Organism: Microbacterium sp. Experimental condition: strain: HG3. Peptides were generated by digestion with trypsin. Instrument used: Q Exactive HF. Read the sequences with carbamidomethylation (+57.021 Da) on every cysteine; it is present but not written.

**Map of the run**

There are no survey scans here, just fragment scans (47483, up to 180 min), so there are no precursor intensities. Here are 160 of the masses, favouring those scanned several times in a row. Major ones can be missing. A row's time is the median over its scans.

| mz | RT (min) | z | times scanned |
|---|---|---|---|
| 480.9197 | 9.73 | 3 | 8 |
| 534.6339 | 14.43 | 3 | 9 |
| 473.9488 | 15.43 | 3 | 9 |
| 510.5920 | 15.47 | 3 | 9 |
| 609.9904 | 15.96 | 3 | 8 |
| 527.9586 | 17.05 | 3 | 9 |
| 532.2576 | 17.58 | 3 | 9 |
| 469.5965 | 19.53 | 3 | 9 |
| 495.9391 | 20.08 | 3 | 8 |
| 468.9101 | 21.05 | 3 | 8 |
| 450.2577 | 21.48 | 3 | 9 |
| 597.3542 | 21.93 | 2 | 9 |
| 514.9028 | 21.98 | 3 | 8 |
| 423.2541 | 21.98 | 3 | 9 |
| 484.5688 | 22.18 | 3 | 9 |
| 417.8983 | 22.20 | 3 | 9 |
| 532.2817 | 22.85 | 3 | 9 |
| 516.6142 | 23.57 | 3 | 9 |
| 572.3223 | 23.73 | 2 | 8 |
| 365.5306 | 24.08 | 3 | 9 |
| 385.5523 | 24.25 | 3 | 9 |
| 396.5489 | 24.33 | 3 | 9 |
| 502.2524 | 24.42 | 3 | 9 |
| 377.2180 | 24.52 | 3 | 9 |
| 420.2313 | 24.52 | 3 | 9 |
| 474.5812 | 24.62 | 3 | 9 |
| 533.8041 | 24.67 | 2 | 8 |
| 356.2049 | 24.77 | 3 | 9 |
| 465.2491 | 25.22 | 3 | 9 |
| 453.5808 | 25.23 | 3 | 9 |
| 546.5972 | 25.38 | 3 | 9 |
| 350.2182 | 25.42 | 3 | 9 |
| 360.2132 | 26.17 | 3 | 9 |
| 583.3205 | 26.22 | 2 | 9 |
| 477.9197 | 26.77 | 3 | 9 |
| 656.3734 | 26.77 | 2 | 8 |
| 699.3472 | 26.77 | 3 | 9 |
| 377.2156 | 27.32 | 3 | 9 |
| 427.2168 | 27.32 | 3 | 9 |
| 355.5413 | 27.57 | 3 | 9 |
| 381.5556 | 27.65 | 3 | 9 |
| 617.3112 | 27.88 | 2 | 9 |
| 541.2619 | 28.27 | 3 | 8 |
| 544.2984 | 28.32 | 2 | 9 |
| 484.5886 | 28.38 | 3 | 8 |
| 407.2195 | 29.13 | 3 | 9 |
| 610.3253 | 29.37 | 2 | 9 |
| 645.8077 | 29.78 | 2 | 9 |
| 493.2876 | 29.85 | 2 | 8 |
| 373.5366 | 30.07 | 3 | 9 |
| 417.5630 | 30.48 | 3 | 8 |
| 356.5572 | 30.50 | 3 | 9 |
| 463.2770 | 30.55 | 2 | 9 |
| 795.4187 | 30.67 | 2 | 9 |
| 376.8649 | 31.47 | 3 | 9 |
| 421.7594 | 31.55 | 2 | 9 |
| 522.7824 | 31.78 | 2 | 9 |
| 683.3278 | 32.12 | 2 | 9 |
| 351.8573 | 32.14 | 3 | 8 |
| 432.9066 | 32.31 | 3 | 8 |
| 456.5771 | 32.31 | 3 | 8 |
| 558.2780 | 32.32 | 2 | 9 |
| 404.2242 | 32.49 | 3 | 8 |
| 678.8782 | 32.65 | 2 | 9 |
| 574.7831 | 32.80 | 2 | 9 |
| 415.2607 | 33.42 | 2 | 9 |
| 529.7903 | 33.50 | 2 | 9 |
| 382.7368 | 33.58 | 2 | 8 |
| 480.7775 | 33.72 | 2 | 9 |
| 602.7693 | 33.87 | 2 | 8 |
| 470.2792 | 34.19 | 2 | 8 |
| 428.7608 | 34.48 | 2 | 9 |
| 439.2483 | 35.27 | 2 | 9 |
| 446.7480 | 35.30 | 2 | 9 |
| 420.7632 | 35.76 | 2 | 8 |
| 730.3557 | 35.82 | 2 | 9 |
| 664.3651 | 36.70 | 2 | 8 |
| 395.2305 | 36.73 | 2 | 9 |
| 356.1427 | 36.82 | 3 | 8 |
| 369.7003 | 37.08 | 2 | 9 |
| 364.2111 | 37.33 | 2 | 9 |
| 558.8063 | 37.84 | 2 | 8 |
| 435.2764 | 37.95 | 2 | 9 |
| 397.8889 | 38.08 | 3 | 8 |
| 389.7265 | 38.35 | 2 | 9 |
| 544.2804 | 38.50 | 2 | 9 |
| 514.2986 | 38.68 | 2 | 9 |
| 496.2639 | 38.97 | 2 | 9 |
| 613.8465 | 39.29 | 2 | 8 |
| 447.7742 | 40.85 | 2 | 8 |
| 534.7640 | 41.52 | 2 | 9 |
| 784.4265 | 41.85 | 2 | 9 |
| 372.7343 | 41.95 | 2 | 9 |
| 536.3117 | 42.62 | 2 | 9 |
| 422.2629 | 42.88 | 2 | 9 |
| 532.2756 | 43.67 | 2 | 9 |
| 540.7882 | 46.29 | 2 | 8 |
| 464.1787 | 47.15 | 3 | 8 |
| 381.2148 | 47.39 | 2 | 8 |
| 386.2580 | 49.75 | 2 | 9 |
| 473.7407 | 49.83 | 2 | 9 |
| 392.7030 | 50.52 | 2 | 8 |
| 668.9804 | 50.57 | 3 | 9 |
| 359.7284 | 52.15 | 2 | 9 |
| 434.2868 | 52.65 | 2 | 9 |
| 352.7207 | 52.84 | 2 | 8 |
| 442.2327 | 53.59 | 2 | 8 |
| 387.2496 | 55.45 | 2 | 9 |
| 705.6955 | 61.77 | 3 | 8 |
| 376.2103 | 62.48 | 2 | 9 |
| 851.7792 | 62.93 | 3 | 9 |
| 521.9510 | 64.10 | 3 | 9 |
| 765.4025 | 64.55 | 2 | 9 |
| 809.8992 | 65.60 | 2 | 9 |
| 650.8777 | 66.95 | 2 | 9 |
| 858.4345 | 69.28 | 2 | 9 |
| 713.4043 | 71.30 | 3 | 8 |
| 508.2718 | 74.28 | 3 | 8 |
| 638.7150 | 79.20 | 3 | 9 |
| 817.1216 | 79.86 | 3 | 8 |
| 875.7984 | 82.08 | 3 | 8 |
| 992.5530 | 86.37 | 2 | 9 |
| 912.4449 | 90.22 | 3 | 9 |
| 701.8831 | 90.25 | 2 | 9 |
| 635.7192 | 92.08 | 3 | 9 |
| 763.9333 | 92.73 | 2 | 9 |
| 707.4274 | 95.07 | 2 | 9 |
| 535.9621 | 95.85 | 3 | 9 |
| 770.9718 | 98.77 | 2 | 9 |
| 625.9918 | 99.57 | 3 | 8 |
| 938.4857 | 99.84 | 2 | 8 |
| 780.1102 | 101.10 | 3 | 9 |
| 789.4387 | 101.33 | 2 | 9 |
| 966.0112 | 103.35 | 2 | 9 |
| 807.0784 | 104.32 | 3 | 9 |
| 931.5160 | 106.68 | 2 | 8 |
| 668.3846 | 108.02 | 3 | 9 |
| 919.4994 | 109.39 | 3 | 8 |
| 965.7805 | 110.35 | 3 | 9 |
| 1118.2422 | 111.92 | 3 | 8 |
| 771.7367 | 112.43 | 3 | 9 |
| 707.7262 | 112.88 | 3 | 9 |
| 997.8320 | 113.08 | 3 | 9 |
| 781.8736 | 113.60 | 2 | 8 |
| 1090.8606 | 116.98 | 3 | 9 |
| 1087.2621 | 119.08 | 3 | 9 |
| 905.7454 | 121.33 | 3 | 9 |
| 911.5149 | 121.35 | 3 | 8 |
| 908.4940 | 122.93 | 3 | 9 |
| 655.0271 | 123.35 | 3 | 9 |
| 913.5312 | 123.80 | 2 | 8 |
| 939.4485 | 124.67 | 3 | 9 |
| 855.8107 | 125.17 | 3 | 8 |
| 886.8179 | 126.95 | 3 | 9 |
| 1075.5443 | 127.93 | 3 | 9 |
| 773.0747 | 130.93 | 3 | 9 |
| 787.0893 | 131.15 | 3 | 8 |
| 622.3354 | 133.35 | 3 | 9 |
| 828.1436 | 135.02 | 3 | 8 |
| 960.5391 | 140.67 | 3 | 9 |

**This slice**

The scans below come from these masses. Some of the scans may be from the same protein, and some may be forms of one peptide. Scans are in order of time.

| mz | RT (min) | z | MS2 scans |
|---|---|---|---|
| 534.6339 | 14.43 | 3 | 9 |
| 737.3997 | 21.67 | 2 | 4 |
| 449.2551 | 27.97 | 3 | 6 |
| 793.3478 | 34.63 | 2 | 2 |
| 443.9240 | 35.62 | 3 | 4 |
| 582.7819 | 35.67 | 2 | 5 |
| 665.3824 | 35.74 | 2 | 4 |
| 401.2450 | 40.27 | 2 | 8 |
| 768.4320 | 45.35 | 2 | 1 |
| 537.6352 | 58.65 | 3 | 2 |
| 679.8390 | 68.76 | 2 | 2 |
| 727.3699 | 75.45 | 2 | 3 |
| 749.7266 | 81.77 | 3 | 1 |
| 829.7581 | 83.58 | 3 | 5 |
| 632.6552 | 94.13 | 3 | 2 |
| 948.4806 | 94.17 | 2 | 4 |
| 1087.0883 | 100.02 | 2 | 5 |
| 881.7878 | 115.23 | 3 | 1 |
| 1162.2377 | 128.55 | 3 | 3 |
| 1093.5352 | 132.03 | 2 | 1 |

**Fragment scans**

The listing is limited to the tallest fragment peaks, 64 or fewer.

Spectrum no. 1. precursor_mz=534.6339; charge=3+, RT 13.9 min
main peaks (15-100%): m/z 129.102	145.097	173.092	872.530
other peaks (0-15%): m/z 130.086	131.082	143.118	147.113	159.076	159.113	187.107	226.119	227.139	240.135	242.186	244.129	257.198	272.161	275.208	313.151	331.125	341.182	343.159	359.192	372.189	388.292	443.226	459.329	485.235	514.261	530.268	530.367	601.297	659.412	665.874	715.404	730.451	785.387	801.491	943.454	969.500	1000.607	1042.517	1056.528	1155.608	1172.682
Annotation:
m/z 147.113: y1
m/z 275.208: y2
m/z 388.292: y3
m/z 459.329: y4
m/z 530.367: y5
m/z 659.412: y6
m/z 730.451: y7
m/z 801.491: y8
m/z 872.530: y9
m/z 1000.607: y10
m/z 1172.682: y12
m/z 665.874: y14^2
m/z 715.404: y15^2
m/z 173.092: b2
m/z 272.161: b3
m/z 359.192: b4
m/z 129.102: y1-H2O
m/z 130.086: y1-NH3
m/z 257.198: y2-H2O
m/z 341.182: b4-H2O
m/z 145.097: a2
m/z 131.082: SA-CO internal
m/z 159.076: SA internal
m/z 159.113: VS-CO internal
m/z 187.107: VS internal
m/z 242.186: LK internal
m/z 244.129: DK internal
m/z 331.125: SAGD internal
m/z 343.159: AAAE internal
m/z 372.189: AGDK internal
Possible sequences: {"TAVSAGDKAAAEAALKK": "99%"}
From: Small ribosomal subunit protein bS20 (rpsT, A0A4Y4B5S7, Microbacterium maritypicum)

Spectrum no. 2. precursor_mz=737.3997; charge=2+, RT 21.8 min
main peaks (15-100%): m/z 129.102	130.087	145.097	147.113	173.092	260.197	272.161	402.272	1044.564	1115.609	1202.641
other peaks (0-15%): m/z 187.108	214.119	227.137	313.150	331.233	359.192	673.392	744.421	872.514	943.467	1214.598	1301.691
Compared with scan 1, the neutral mass is about 128.10 Da lighter. Recurring here: that scan's b2, b3, b4 and y1. Shifted by that mass: that scan's y3 to 260.197 (y2 here), y4 to 331.233 (y3 here), y5 to 402.272 (y4 here), y8 to 673.392 (y7 here), y9 to 744.421 (y8 here).
Annotation:
m/z 147.113: y1
m/z 260.197: y2
m/z 331.233: y3
m/z 402.272: y4
m/z 673.392: y7
m/z 744.421: y8
m/z 872.514: y9
m/z 1044.564: y11
m/z 1115.609: y12
m/z 1202.641: y13
m/z 1301.691: y14
m/z 173.092: b2
m/z 272.161: b3
m/z 359.192: b4
m/z 943.467: b11
m/z 1214.598: b14
m/z 129.102: y1-H2O
m/z 130.087: y1-NH3
m/z 145.097: a2
m/z 187.108: VS internal
m/z 214.119: AAA internal
Possible sequences: {"TAVSAGDKAAAEAALK": "99%"}
From: Small ribosomal subunit protein bS20 (rpsT, A0A4Y4B5S7, Microbacterium maritypicum)

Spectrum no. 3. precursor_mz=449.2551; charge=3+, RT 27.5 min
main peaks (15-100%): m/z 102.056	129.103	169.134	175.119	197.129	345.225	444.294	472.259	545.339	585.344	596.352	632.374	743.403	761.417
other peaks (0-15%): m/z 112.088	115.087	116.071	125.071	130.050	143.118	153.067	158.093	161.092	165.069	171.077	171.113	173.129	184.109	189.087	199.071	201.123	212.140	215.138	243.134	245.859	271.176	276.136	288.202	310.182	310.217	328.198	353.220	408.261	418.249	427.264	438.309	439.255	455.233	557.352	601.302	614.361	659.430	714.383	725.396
Annotation:
m/z 175.119: y1
m/z 288.202: y2
m/z 345.225: y3
m/z 444.294: y4
m/z 545.339: y5
m/z 632.374: y6
m/z 761.417: y7
m/z 276.136: b2
m/z 472.259: b4
m/z 585.344: b5
m/z 714.383: b6
m/z 158.093: y1-NH3
m/z 271.176: y2-NH3
m/z 328.198: y3-NH3
m/z 427.264: y4-NH3
m/z 614.361: y6-H2O
m/z 743.403: y7-H2O
m/z 212.140: b2-CH4SO
m/z 408.261: b4-CH4SO
m/z 455.233: b4-NH3
m/z 557.352: a5
m/z 143.118: GI-CO internal
m/z 161.092: ST-CO internal
m/z 169.134: PV-CO internal
m/z 171.077: ST-H2O internal
m/z 171.113: GI internal
m/z 173.129: TV-CO internal
m/z 189.087: ST internal
m/z 197.129: PV internal
m/z 201.123: TV internal
m/z 215.138: IE-CO internal
m/z 243.134: IE internal
m/z 438.309: KPVI internal
m/z 439.255: PVIE internal
m/z 102.056: immonium E
m/z 112.088: immonium R-NH3
Possible sequences: {"M(+15.99)KPVIESTVGIR": "98%"}

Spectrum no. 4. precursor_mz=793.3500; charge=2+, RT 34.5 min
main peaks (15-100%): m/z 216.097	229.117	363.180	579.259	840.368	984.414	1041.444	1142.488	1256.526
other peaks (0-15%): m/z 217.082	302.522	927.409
Annotation:
m/z 363.180: y3
m/z 579.259: y5
m/z 840.368: y8
m/z 927.409: y9
m/z 984.414: y10
m/z 1041.444: y11
m/z 1142.488: y12
m/z 1256.526: y13
m/z 229.117: b2
m/z 216.097: TN internal
m/z 217.082: DT internal
Possible sequences: {"LDTNTGGSGGFSEGMR": "99%"}

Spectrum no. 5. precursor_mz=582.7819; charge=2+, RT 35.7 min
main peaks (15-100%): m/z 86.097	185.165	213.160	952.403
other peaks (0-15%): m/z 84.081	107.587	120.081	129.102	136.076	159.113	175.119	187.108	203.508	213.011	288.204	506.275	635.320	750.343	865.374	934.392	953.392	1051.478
Annotation:
m/z 175.119: y1
m/z 288.204: y2
m/z 506.275: y4
m/z 635.320: y5
m/z 750.343: y6
m/z 865.374: y7
m/z 952.403: y8
m/z 1051.478: y9
m/z 213.160: b2
m/z 934.392: y8-H2O
m/z 185.165: a2
m/z 159.113: VS-CO internal
m/z 187.108: VS internal
m/z 86.097: immonium L/I
Possible sequences: {"IVSDDESMLR": "99%"}

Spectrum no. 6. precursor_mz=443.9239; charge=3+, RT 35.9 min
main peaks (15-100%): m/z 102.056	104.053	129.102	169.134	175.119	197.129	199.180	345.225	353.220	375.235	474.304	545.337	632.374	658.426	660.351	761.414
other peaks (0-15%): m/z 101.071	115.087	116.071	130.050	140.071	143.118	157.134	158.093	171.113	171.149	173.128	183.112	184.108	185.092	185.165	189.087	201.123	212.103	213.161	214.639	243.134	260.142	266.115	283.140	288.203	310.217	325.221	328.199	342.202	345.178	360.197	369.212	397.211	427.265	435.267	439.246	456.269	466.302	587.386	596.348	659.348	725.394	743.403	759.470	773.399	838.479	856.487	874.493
Compared with scan 3, this peptide measures about 15.99 Da lighter. Shared peaks include scan 3's y1, y2, y3, y5, y6 and y7. Moved by the same mass: scan 3's b2 to 260.142, b4 to 456.269.
Annotation:
m/z 175.119: y1
m/z 288.203: y2
m/z 345.225: y3
m/z 545.337: y5
m/z 632.374: y6
m/z 761.414: y7
m/z 874.493: y8
m/z 260.142: b2
m/z 456.269: b4
m/z 158.093: y1-NH3
m/z 328.199: y3-NH3
m/z 427.265: y4-NH3
m/z 743.403: y7-H2O
m/z 856.487: y8-H2O
m/z 325.221: KPV internal
m/z 342.202: VIE internal
m/z 345.178: STVG internal
m/z 102.056: immonium E
m/z 104.053: immonium M
Possible sequences: {"MKPVIESTVGIR": "99%"}

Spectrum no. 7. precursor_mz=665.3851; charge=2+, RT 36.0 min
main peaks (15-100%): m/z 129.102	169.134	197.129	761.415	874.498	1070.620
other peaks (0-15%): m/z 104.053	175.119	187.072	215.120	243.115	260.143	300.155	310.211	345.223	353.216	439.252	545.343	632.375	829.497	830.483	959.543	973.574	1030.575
Same neutral mass as scan 6, at another charge and at about the same time. Recurring here: that scan's b2, y1, y3, y5, y6, y7 and y8.
Annotation:
m/z 175.119: y1
m/z 345.223: y3
m/z 545.343: y5
m/z 632.375: y6
m/z 761.415: y7
m/z 874.498: y8
m/z 973.574: y9
m/z 1070.620: y10
m/z 260.143: b2
m/z 243.115: b2-NH3
m/z 169.134: PV-CO internal
m/z 197.129: PV internal
m/z 310.211: PVI internal
m/z 439.252: PVIE internal
m/z 104.053: immonium M
Possible sequences: {"MKPVIESTVGIR": "99%"}

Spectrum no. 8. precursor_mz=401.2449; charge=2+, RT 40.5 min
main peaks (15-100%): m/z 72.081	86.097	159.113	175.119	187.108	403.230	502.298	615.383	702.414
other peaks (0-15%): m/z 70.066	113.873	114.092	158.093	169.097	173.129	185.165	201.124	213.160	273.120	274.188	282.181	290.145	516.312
Annotation:
m/z 175.119: y1
m/z 290.145: y2
m/z 403.230: y3
m/z 502.298: y4
m/z 615.383: y5
m/z 702.414: y6
m/z 187.108: b2
m/z 158.093: y1-NH3
m/z 273.120: y2-NH3
m/z 169.097: b2-H2O
m/z 282.181: b3-H2O
m/z 159.113: a2
m/z 173.129: SL-CO internal
m/z 185.165: LV-CO internal
m/z 201.124: SL internal
m/z 213.160: LV internal
m/z 72.081: immonium V
m/z 86.097: immonium L/I
Possible sequences: {"VSLVLDR": "99%"}
From: DNA polymerase III subunit beta (dnaN, A0ACD4B5K2, Microbacterium maritypicum)

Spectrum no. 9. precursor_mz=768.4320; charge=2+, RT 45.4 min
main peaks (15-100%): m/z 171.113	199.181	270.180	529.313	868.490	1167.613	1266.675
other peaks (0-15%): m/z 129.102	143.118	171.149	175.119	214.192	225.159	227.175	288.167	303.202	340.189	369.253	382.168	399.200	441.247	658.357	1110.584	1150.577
Annotation:
m/z 175.119: y1
m/z 529.313: y5
m/z 658.357: y6
m/z 868.490: y8
m/z 1110.584: y10
m/z 1167.613: y11
m/z 1266.675: y12
m/z 171.113: b2
m/z 270.180: b3
m/z 369.253: b4
m/z 1150.577: y11-NH3
m/z 143.118: a2
m/z 340.189: PLE internal
m/z 399.200: VGNQ internal
Possible sequences: {"VAVVGNQPLEPSAVR": "99%"}

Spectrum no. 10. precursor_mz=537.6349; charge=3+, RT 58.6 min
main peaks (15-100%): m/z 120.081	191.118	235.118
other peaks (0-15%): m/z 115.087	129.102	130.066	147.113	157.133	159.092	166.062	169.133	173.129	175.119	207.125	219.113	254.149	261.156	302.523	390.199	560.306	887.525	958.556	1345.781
Annotation:
m/z 147.113: y1
m/z 261.156: y3
m/z 390.199: y4
m/z 560.306: y6
m/z 887.525: y9
m/z 958.556: y10
m/z 219.113: b2
m/z 129.102: y1-H2O
m/z 191.118: a2
m/z 207.125: PH-CO internal
m/z 235.118: PH internal
m/z 120.081: immonium F
Possible sequences: {"FASIPHATLIAVEGGK": "90%"}

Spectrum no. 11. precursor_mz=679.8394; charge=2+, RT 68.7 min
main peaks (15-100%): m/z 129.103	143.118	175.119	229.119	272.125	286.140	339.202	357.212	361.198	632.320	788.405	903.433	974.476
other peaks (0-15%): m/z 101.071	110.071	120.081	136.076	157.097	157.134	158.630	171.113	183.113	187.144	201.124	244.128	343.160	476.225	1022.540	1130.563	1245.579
Annotation:
m/z 175.119: y1
m/z 361.198: y2
m/z 476.225: y3
m/z 632.320: y5
m/z 788.405: y7
m/z 903.433: y8
m/z 974.476: y9
m/z 1130.563: y11
m/z 1245.579: y12
m/z 229.119: b2
m/z 286.140: b3
m/z 201.124: a2
m/z 129.103: GV-CO internal
m/z 143.118: VA-CO internal
m/z 157.097: GV internal
m/z 171.113: VA internal
m/z 272.125: DGV internal
m/z 343.160: DGVA internal
Possible sequences: {"LDGVADGVGVDWR": "99%"}
From: Uroporphyrinogen decarboxylase (hemE, A0ACD4B4V2, Microbacterium maritypicum)

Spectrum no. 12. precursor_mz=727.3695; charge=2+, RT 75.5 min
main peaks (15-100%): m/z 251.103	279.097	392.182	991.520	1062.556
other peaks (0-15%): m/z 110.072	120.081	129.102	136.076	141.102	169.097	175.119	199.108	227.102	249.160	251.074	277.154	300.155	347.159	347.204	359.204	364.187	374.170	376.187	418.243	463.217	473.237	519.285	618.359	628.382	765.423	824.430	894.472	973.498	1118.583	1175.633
Annotation:
m/z 175.119: y1
m/z 347.204: y3
m/z 418.243: y4
m/z 519.285: y5
m/z 618.359: y6
m/z 765.423: y7
m/z 894.472: y8
m/z 991.520: y9
m/z 1062.556: y10
m/z 1175.633: y11
m/z 279.097: b2
m/z 392.182: b3
m/z 463.217: b4
m/z 973.498: y9-H2O
m/z 374.170: b3-H2O
m/z 251.103: a2
m/z 364.187: a3
m/z 141.102: AP-CO internal
m/z 169.097: AP internal
m/z 199.108: PE-CO internal
m/z 227.102: PE internal
m/z 249.160: YL-CO internal
m/z 277.154: YL internal
m/z 376.187: EFV internal
m/z 473.237: PEFV internal
m/z 120.081: immonium F
m/z 136.076: immonium Y
Possible sequences: {"DYLAPEFVTATAR": "99%"}

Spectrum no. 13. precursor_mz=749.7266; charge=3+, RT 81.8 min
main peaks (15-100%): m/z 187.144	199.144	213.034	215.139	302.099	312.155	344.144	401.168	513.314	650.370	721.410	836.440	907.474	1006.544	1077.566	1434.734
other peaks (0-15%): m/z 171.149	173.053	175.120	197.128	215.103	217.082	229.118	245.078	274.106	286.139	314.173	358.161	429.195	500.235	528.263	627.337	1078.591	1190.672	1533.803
Annotation:
m/z 175.120: y1
m/z 513.314: y5
m/z 650.370: y6
m/z 721.410: y7
m/z 836.440: y8
m/z 907.474: y9
m/z 1006.544: y10
m/z 1190.672: y12
m/z 1434.734: y14
m/z 1533.803: y15
m/z 215.139: b2
m/z 197.128: b2-H2O
m/z 312.155: b3-H2O
m/z 187.144: a2
m/z 171.149: VV-CO internal
m/z 199.144: VV internal
m/z 215.103: VD internal
m/z 217.082: TD internal
m/z 229.118: EV internal
m/z 245.078: DE internal
m/z 274.106: TDG internal
m/z 286.139: GEV internal
m/z 302.099: DGE internal
m/z 314.173: VVD internal
m/z 344.144: VDE internal
m/z 358.161: DEI internal
m/z 401.168: DGEV internal
m/z 429.195: DEIA internal
Possible sequences: {"LTDGEVVVDEIAVADAHPLGAR": "99%"}

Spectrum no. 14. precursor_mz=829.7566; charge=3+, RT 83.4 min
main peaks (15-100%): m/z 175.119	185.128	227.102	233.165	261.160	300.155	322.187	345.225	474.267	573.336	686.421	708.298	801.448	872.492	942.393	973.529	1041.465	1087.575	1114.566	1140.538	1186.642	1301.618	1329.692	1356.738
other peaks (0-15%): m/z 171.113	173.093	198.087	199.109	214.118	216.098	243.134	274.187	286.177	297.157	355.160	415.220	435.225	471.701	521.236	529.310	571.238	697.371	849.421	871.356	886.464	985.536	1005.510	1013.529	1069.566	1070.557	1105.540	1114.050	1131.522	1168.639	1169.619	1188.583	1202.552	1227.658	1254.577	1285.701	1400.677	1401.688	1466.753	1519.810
Annotation:
m/z 175.119: y1
m/z 274.187: y2
m/z 345.225: y3
m/z 474.267: y4
m/z 573.336: y5
m/z 686.421: y6
m/z 801.448: y7
m/z 872.492: y8
m/z 973.529: y9
m/z 1087.575: y10
m/z 1186.642: y11
m/z 1285.701: y12
m/z 1356.738: y13
m/z 1519.810: y14
m/z 1114.050: y20^2
m/z 261.160: b2
m/z 1131.522: b9
m/z 1202.552: b10
m/z 1301.618: b11
m/z 1400.677: b12
m/z 1069.566: y10-H2O
m/z 1070.557: y10-NH3
m/z 1168.639: y11-H2O
m/z 1169.619: y11-NH3
m/z 1105.540: y20-NH3^2
m/z 233.165: a2
m/z 171.113: AV internal
m/z 173.093: TA internal
m/z 198.087: NT-H2O internal
m/z 199.109: PE-CO internal
m/z 214.118: VN internal
m/z 216.098: NT internal
m/z 227.102: PE internal
m/z 355.160: PEQ internal
m/z 571.238: PEQTD internal
m/z 708.298: PEQTDH internal
m/z 1401.688: b12+i
Possible sequences: {"LFPEQTDHYAVVNTADLVEAVR": "99%"}
From: DNA polymerase III subunit beta (dnaN, A0ACD4B5K2, Microbacterium maritypicum)
Probably mixed in: IADYPFTTLHPNLGVVQQGDFR (3+), giving b2 185.128, b3 300.155, y2 322.187, y7 849.421, y9 1005.510, y12 1329.692, y13 1466.753

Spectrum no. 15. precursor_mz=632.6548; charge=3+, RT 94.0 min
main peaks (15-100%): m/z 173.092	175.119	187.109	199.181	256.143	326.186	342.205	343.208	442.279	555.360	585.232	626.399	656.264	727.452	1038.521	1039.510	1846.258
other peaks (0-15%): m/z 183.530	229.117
Annotation:
m/z 175.119: y1
m/z 343.208: y3
m/z 442.279: y4
m/z 555.360: y5
m/z 626.399: y6
m/z 727.452: y7
m/z 326.186: y3-NH3
m/z 187.109: a2
m/z 173.092: AT internal
m/z 229.117: VE internal
m/z 585.232: PWDGE internal
m/z 656.264: PWDGEA internal
Possible sequences: {"DVPWDGEAVEATALVPAR": "90%"}
From: DNA polymerase III subunit beta (dnaN, A0ACD4B5K2, Microbacterium maritypicum)

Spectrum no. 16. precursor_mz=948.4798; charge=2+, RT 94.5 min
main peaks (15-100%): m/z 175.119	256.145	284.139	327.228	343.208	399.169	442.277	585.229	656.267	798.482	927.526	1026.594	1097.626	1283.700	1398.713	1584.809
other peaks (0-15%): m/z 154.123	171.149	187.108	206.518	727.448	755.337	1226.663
The same neutral mass as scan 15, in a different charge state and at about the same time. The peaks in common include that scan's y1, y3, y4 and y7.
Annotation:
m/z 175.119: y1
m/z 343.208: y3
m/z 442.277: y4
m/z 727.448: y7
m/z 798.482: y8
m/z 927.526: y9
m/z 1026.594: y10
m/z 1097.626: y11
m/z 1226.663: y12
m/z 1283.700: y13
m/z 1398.713: y14
m/z 1584.809: y15
m/z 187.108: a2
m/z 256.145: PW-CO internal
m/z 284.139: PW internal
m/z 399.169: PWD internal
m/z 585.229: PWDGE internal
m/z 656.267: PWDGEA internal
Possible sequences: {"DVPWDGEAVEATALVPAR": "99%"}
From: DNA polymerase III subunit beta (dnaN, A0ACD4B5K2, Microbacterium maritypicum)

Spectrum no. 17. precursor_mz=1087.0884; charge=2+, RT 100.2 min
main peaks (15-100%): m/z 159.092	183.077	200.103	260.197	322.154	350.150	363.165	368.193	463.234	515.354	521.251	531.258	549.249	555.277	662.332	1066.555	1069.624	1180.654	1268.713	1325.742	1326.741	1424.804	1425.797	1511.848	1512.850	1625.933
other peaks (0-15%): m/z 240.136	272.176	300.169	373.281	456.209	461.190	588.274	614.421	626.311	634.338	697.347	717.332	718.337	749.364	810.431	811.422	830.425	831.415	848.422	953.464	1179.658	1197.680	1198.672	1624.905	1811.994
Annotation:
m/z 260.197: y2
m/z 373.281: y3
m/z 515.354: y5
m/z 614.421: y6
m/z 1069.624: y10
m/z 1197.680: y11
m/z 1268.713: y12
m/z 1325.742: y13
m/z 1424.804: y14
m/z 1511.848: y15
m/z 1624.905: y16
m/z 200.103: b2
m/z 363.165: b3
m/z 549.249: b4
m/z 662.332: b5
m/z 749.364: b6
m/z 848.422: b7
m/z 1179.658: y11-H2O
m/z 1180.654: y11-NH3
m/z 183.077: b2-NH3
m/z 830.425: b7-H2O
m/z 831.415: b7-NH3
m/z 521.251: a4
m/z 634.338: a5
m/z 272.176: WL-CO internal
m/z 300.169: WL internal
m/z 322.154: YW-CO internal
m/z 350.150: YW internal
m/z 456.209: QPTE internal
m/z 463.234: YWL internal
m/z 555.277: PTEQV internal
m/z 626.311: PTEQVA internal
m/z 159.092: immonium W
m/z 1326.741: y13+i
m/z 1425.797: y14+i
Possible sequences: {"AQYWLSVGAQPTEQVAAILK": "99%"}
From: Small ribosomal subunit protein bS16 (rpsP, A0A147EV91, Microbacterium testaceum)

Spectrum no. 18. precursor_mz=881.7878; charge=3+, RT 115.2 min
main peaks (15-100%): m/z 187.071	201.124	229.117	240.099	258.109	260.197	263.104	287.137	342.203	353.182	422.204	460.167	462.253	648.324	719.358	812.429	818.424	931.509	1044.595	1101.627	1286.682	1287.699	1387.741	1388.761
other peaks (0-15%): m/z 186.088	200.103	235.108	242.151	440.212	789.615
Annotation: nothing assigned
Possible sequences: none found

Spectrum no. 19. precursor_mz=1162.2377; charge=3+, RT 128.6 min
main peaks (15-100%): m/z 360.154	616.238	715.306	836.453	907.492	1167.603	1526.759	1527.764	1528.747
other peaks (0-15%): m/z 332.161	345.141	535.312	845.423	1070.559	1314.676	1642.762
Annotation:
m/z 535.312: y5
m/z 836.453: y8
m/z 907.492: y9
m/z 1070.559: y10
m/z 1167.603: y11
m/z 1314.676: y12
m/z 1526.759: y14
m/z 845.423: b8
m/z 616.238: b6-NH3
m/z 715.306: b7-NH3
m/z 332.161: PYA internal
m/z 345.141: TEN internal
m/z 360.154: PDF internal
m/z 1527.764: y14+i
Possible sequences: {"QFGGQDVLAELGTATENLNPDFPYAPGFSTLSK": "90%"}

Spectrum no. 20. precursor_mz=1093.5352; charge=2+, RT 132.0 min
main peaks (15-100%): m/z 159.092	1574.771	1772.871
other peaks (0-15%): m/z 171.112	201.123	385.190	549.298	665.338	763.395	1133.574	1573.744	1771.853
Annotation:
m/z 549.298: y5
m/z 763.395: y7
m/z 1133.574: y10
m/z 1573.744: y14
m/z 1771.853: y16
m/z 201.123: a2
m/z 159.092: immonium W
Possible sequences: {"DIWPTPDEVQEIVDSSISR": "90%"}

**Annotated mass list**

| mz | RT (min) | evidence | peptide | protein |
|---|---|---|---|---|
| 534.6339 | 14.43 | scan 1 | TAVSAGDKAAAEAALKK | rpsT |
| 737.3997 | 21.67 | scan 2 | TAVSAGDKAAAEAALK | rpsT |
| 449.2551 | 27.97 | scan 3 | M(+15.99)KPVIESTVGIR | - |
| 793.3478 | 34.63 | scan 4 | LDTNTGGSGGFSEGMR | - |
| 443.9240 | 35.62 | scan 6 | MKPVIESTVGIR | - |
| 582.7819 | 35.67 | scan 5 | IVSDDESMLR | - |
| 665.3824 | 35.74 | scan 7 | MKPVIESTVGIR | - |
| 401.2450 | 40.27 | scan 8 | VSLVLDR | dnaN |
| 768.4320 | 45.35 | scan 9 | VAVVGNQPLEPSAVR | - |
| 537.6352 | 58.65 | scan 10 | FASIPHATLIAVEGGK | - |
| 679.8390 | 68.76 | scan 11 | LDGVADGVGVDWR | hemE |
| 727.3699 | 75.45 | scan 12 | DYLAPEFVTATAR | - |
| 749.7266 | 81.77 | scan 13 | LTDGEVVVDEIAVADAHPLGAR | - |
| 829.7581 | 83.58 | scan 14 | LFPEQTDHYAVVNTADLVEAVR | dnaN |
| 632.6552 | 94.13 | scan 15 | DVPWDGEAVEATALVPAR | dnaN |
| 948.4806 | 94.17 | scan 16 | DVPWDGEAVEATALVPAR | dnaN |
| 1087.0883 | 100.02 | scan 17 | AQYWLSVGAQPTEQVAAILK | rpsP |
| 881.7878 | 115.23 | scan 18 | unlabelled | - |
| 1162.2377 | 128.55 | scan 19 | QFGGQDVLAELGTATENLNPDFPYAPGFSTLSK | - |
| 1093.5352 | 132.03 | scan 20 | DIWPTPDEVQEIVDSSISR | - |

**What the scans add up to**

- Scans 1 and 2: 2 peptides of Small ribosomal subunit protein bS20 (rpsT, A0A4Y4B5S7, Microbacterium maritypicum). These scans cover residues 37-53 of its 86 residues.
- Scans 8, 14, 15 and 16: 3 peptides of DNA polymerase III subunit beta (dnaN, A0ACD4B5K2, Microbacterium maritypicum). These scans cover residues 179-196, 248-269 and 271-277 of its 380 residues.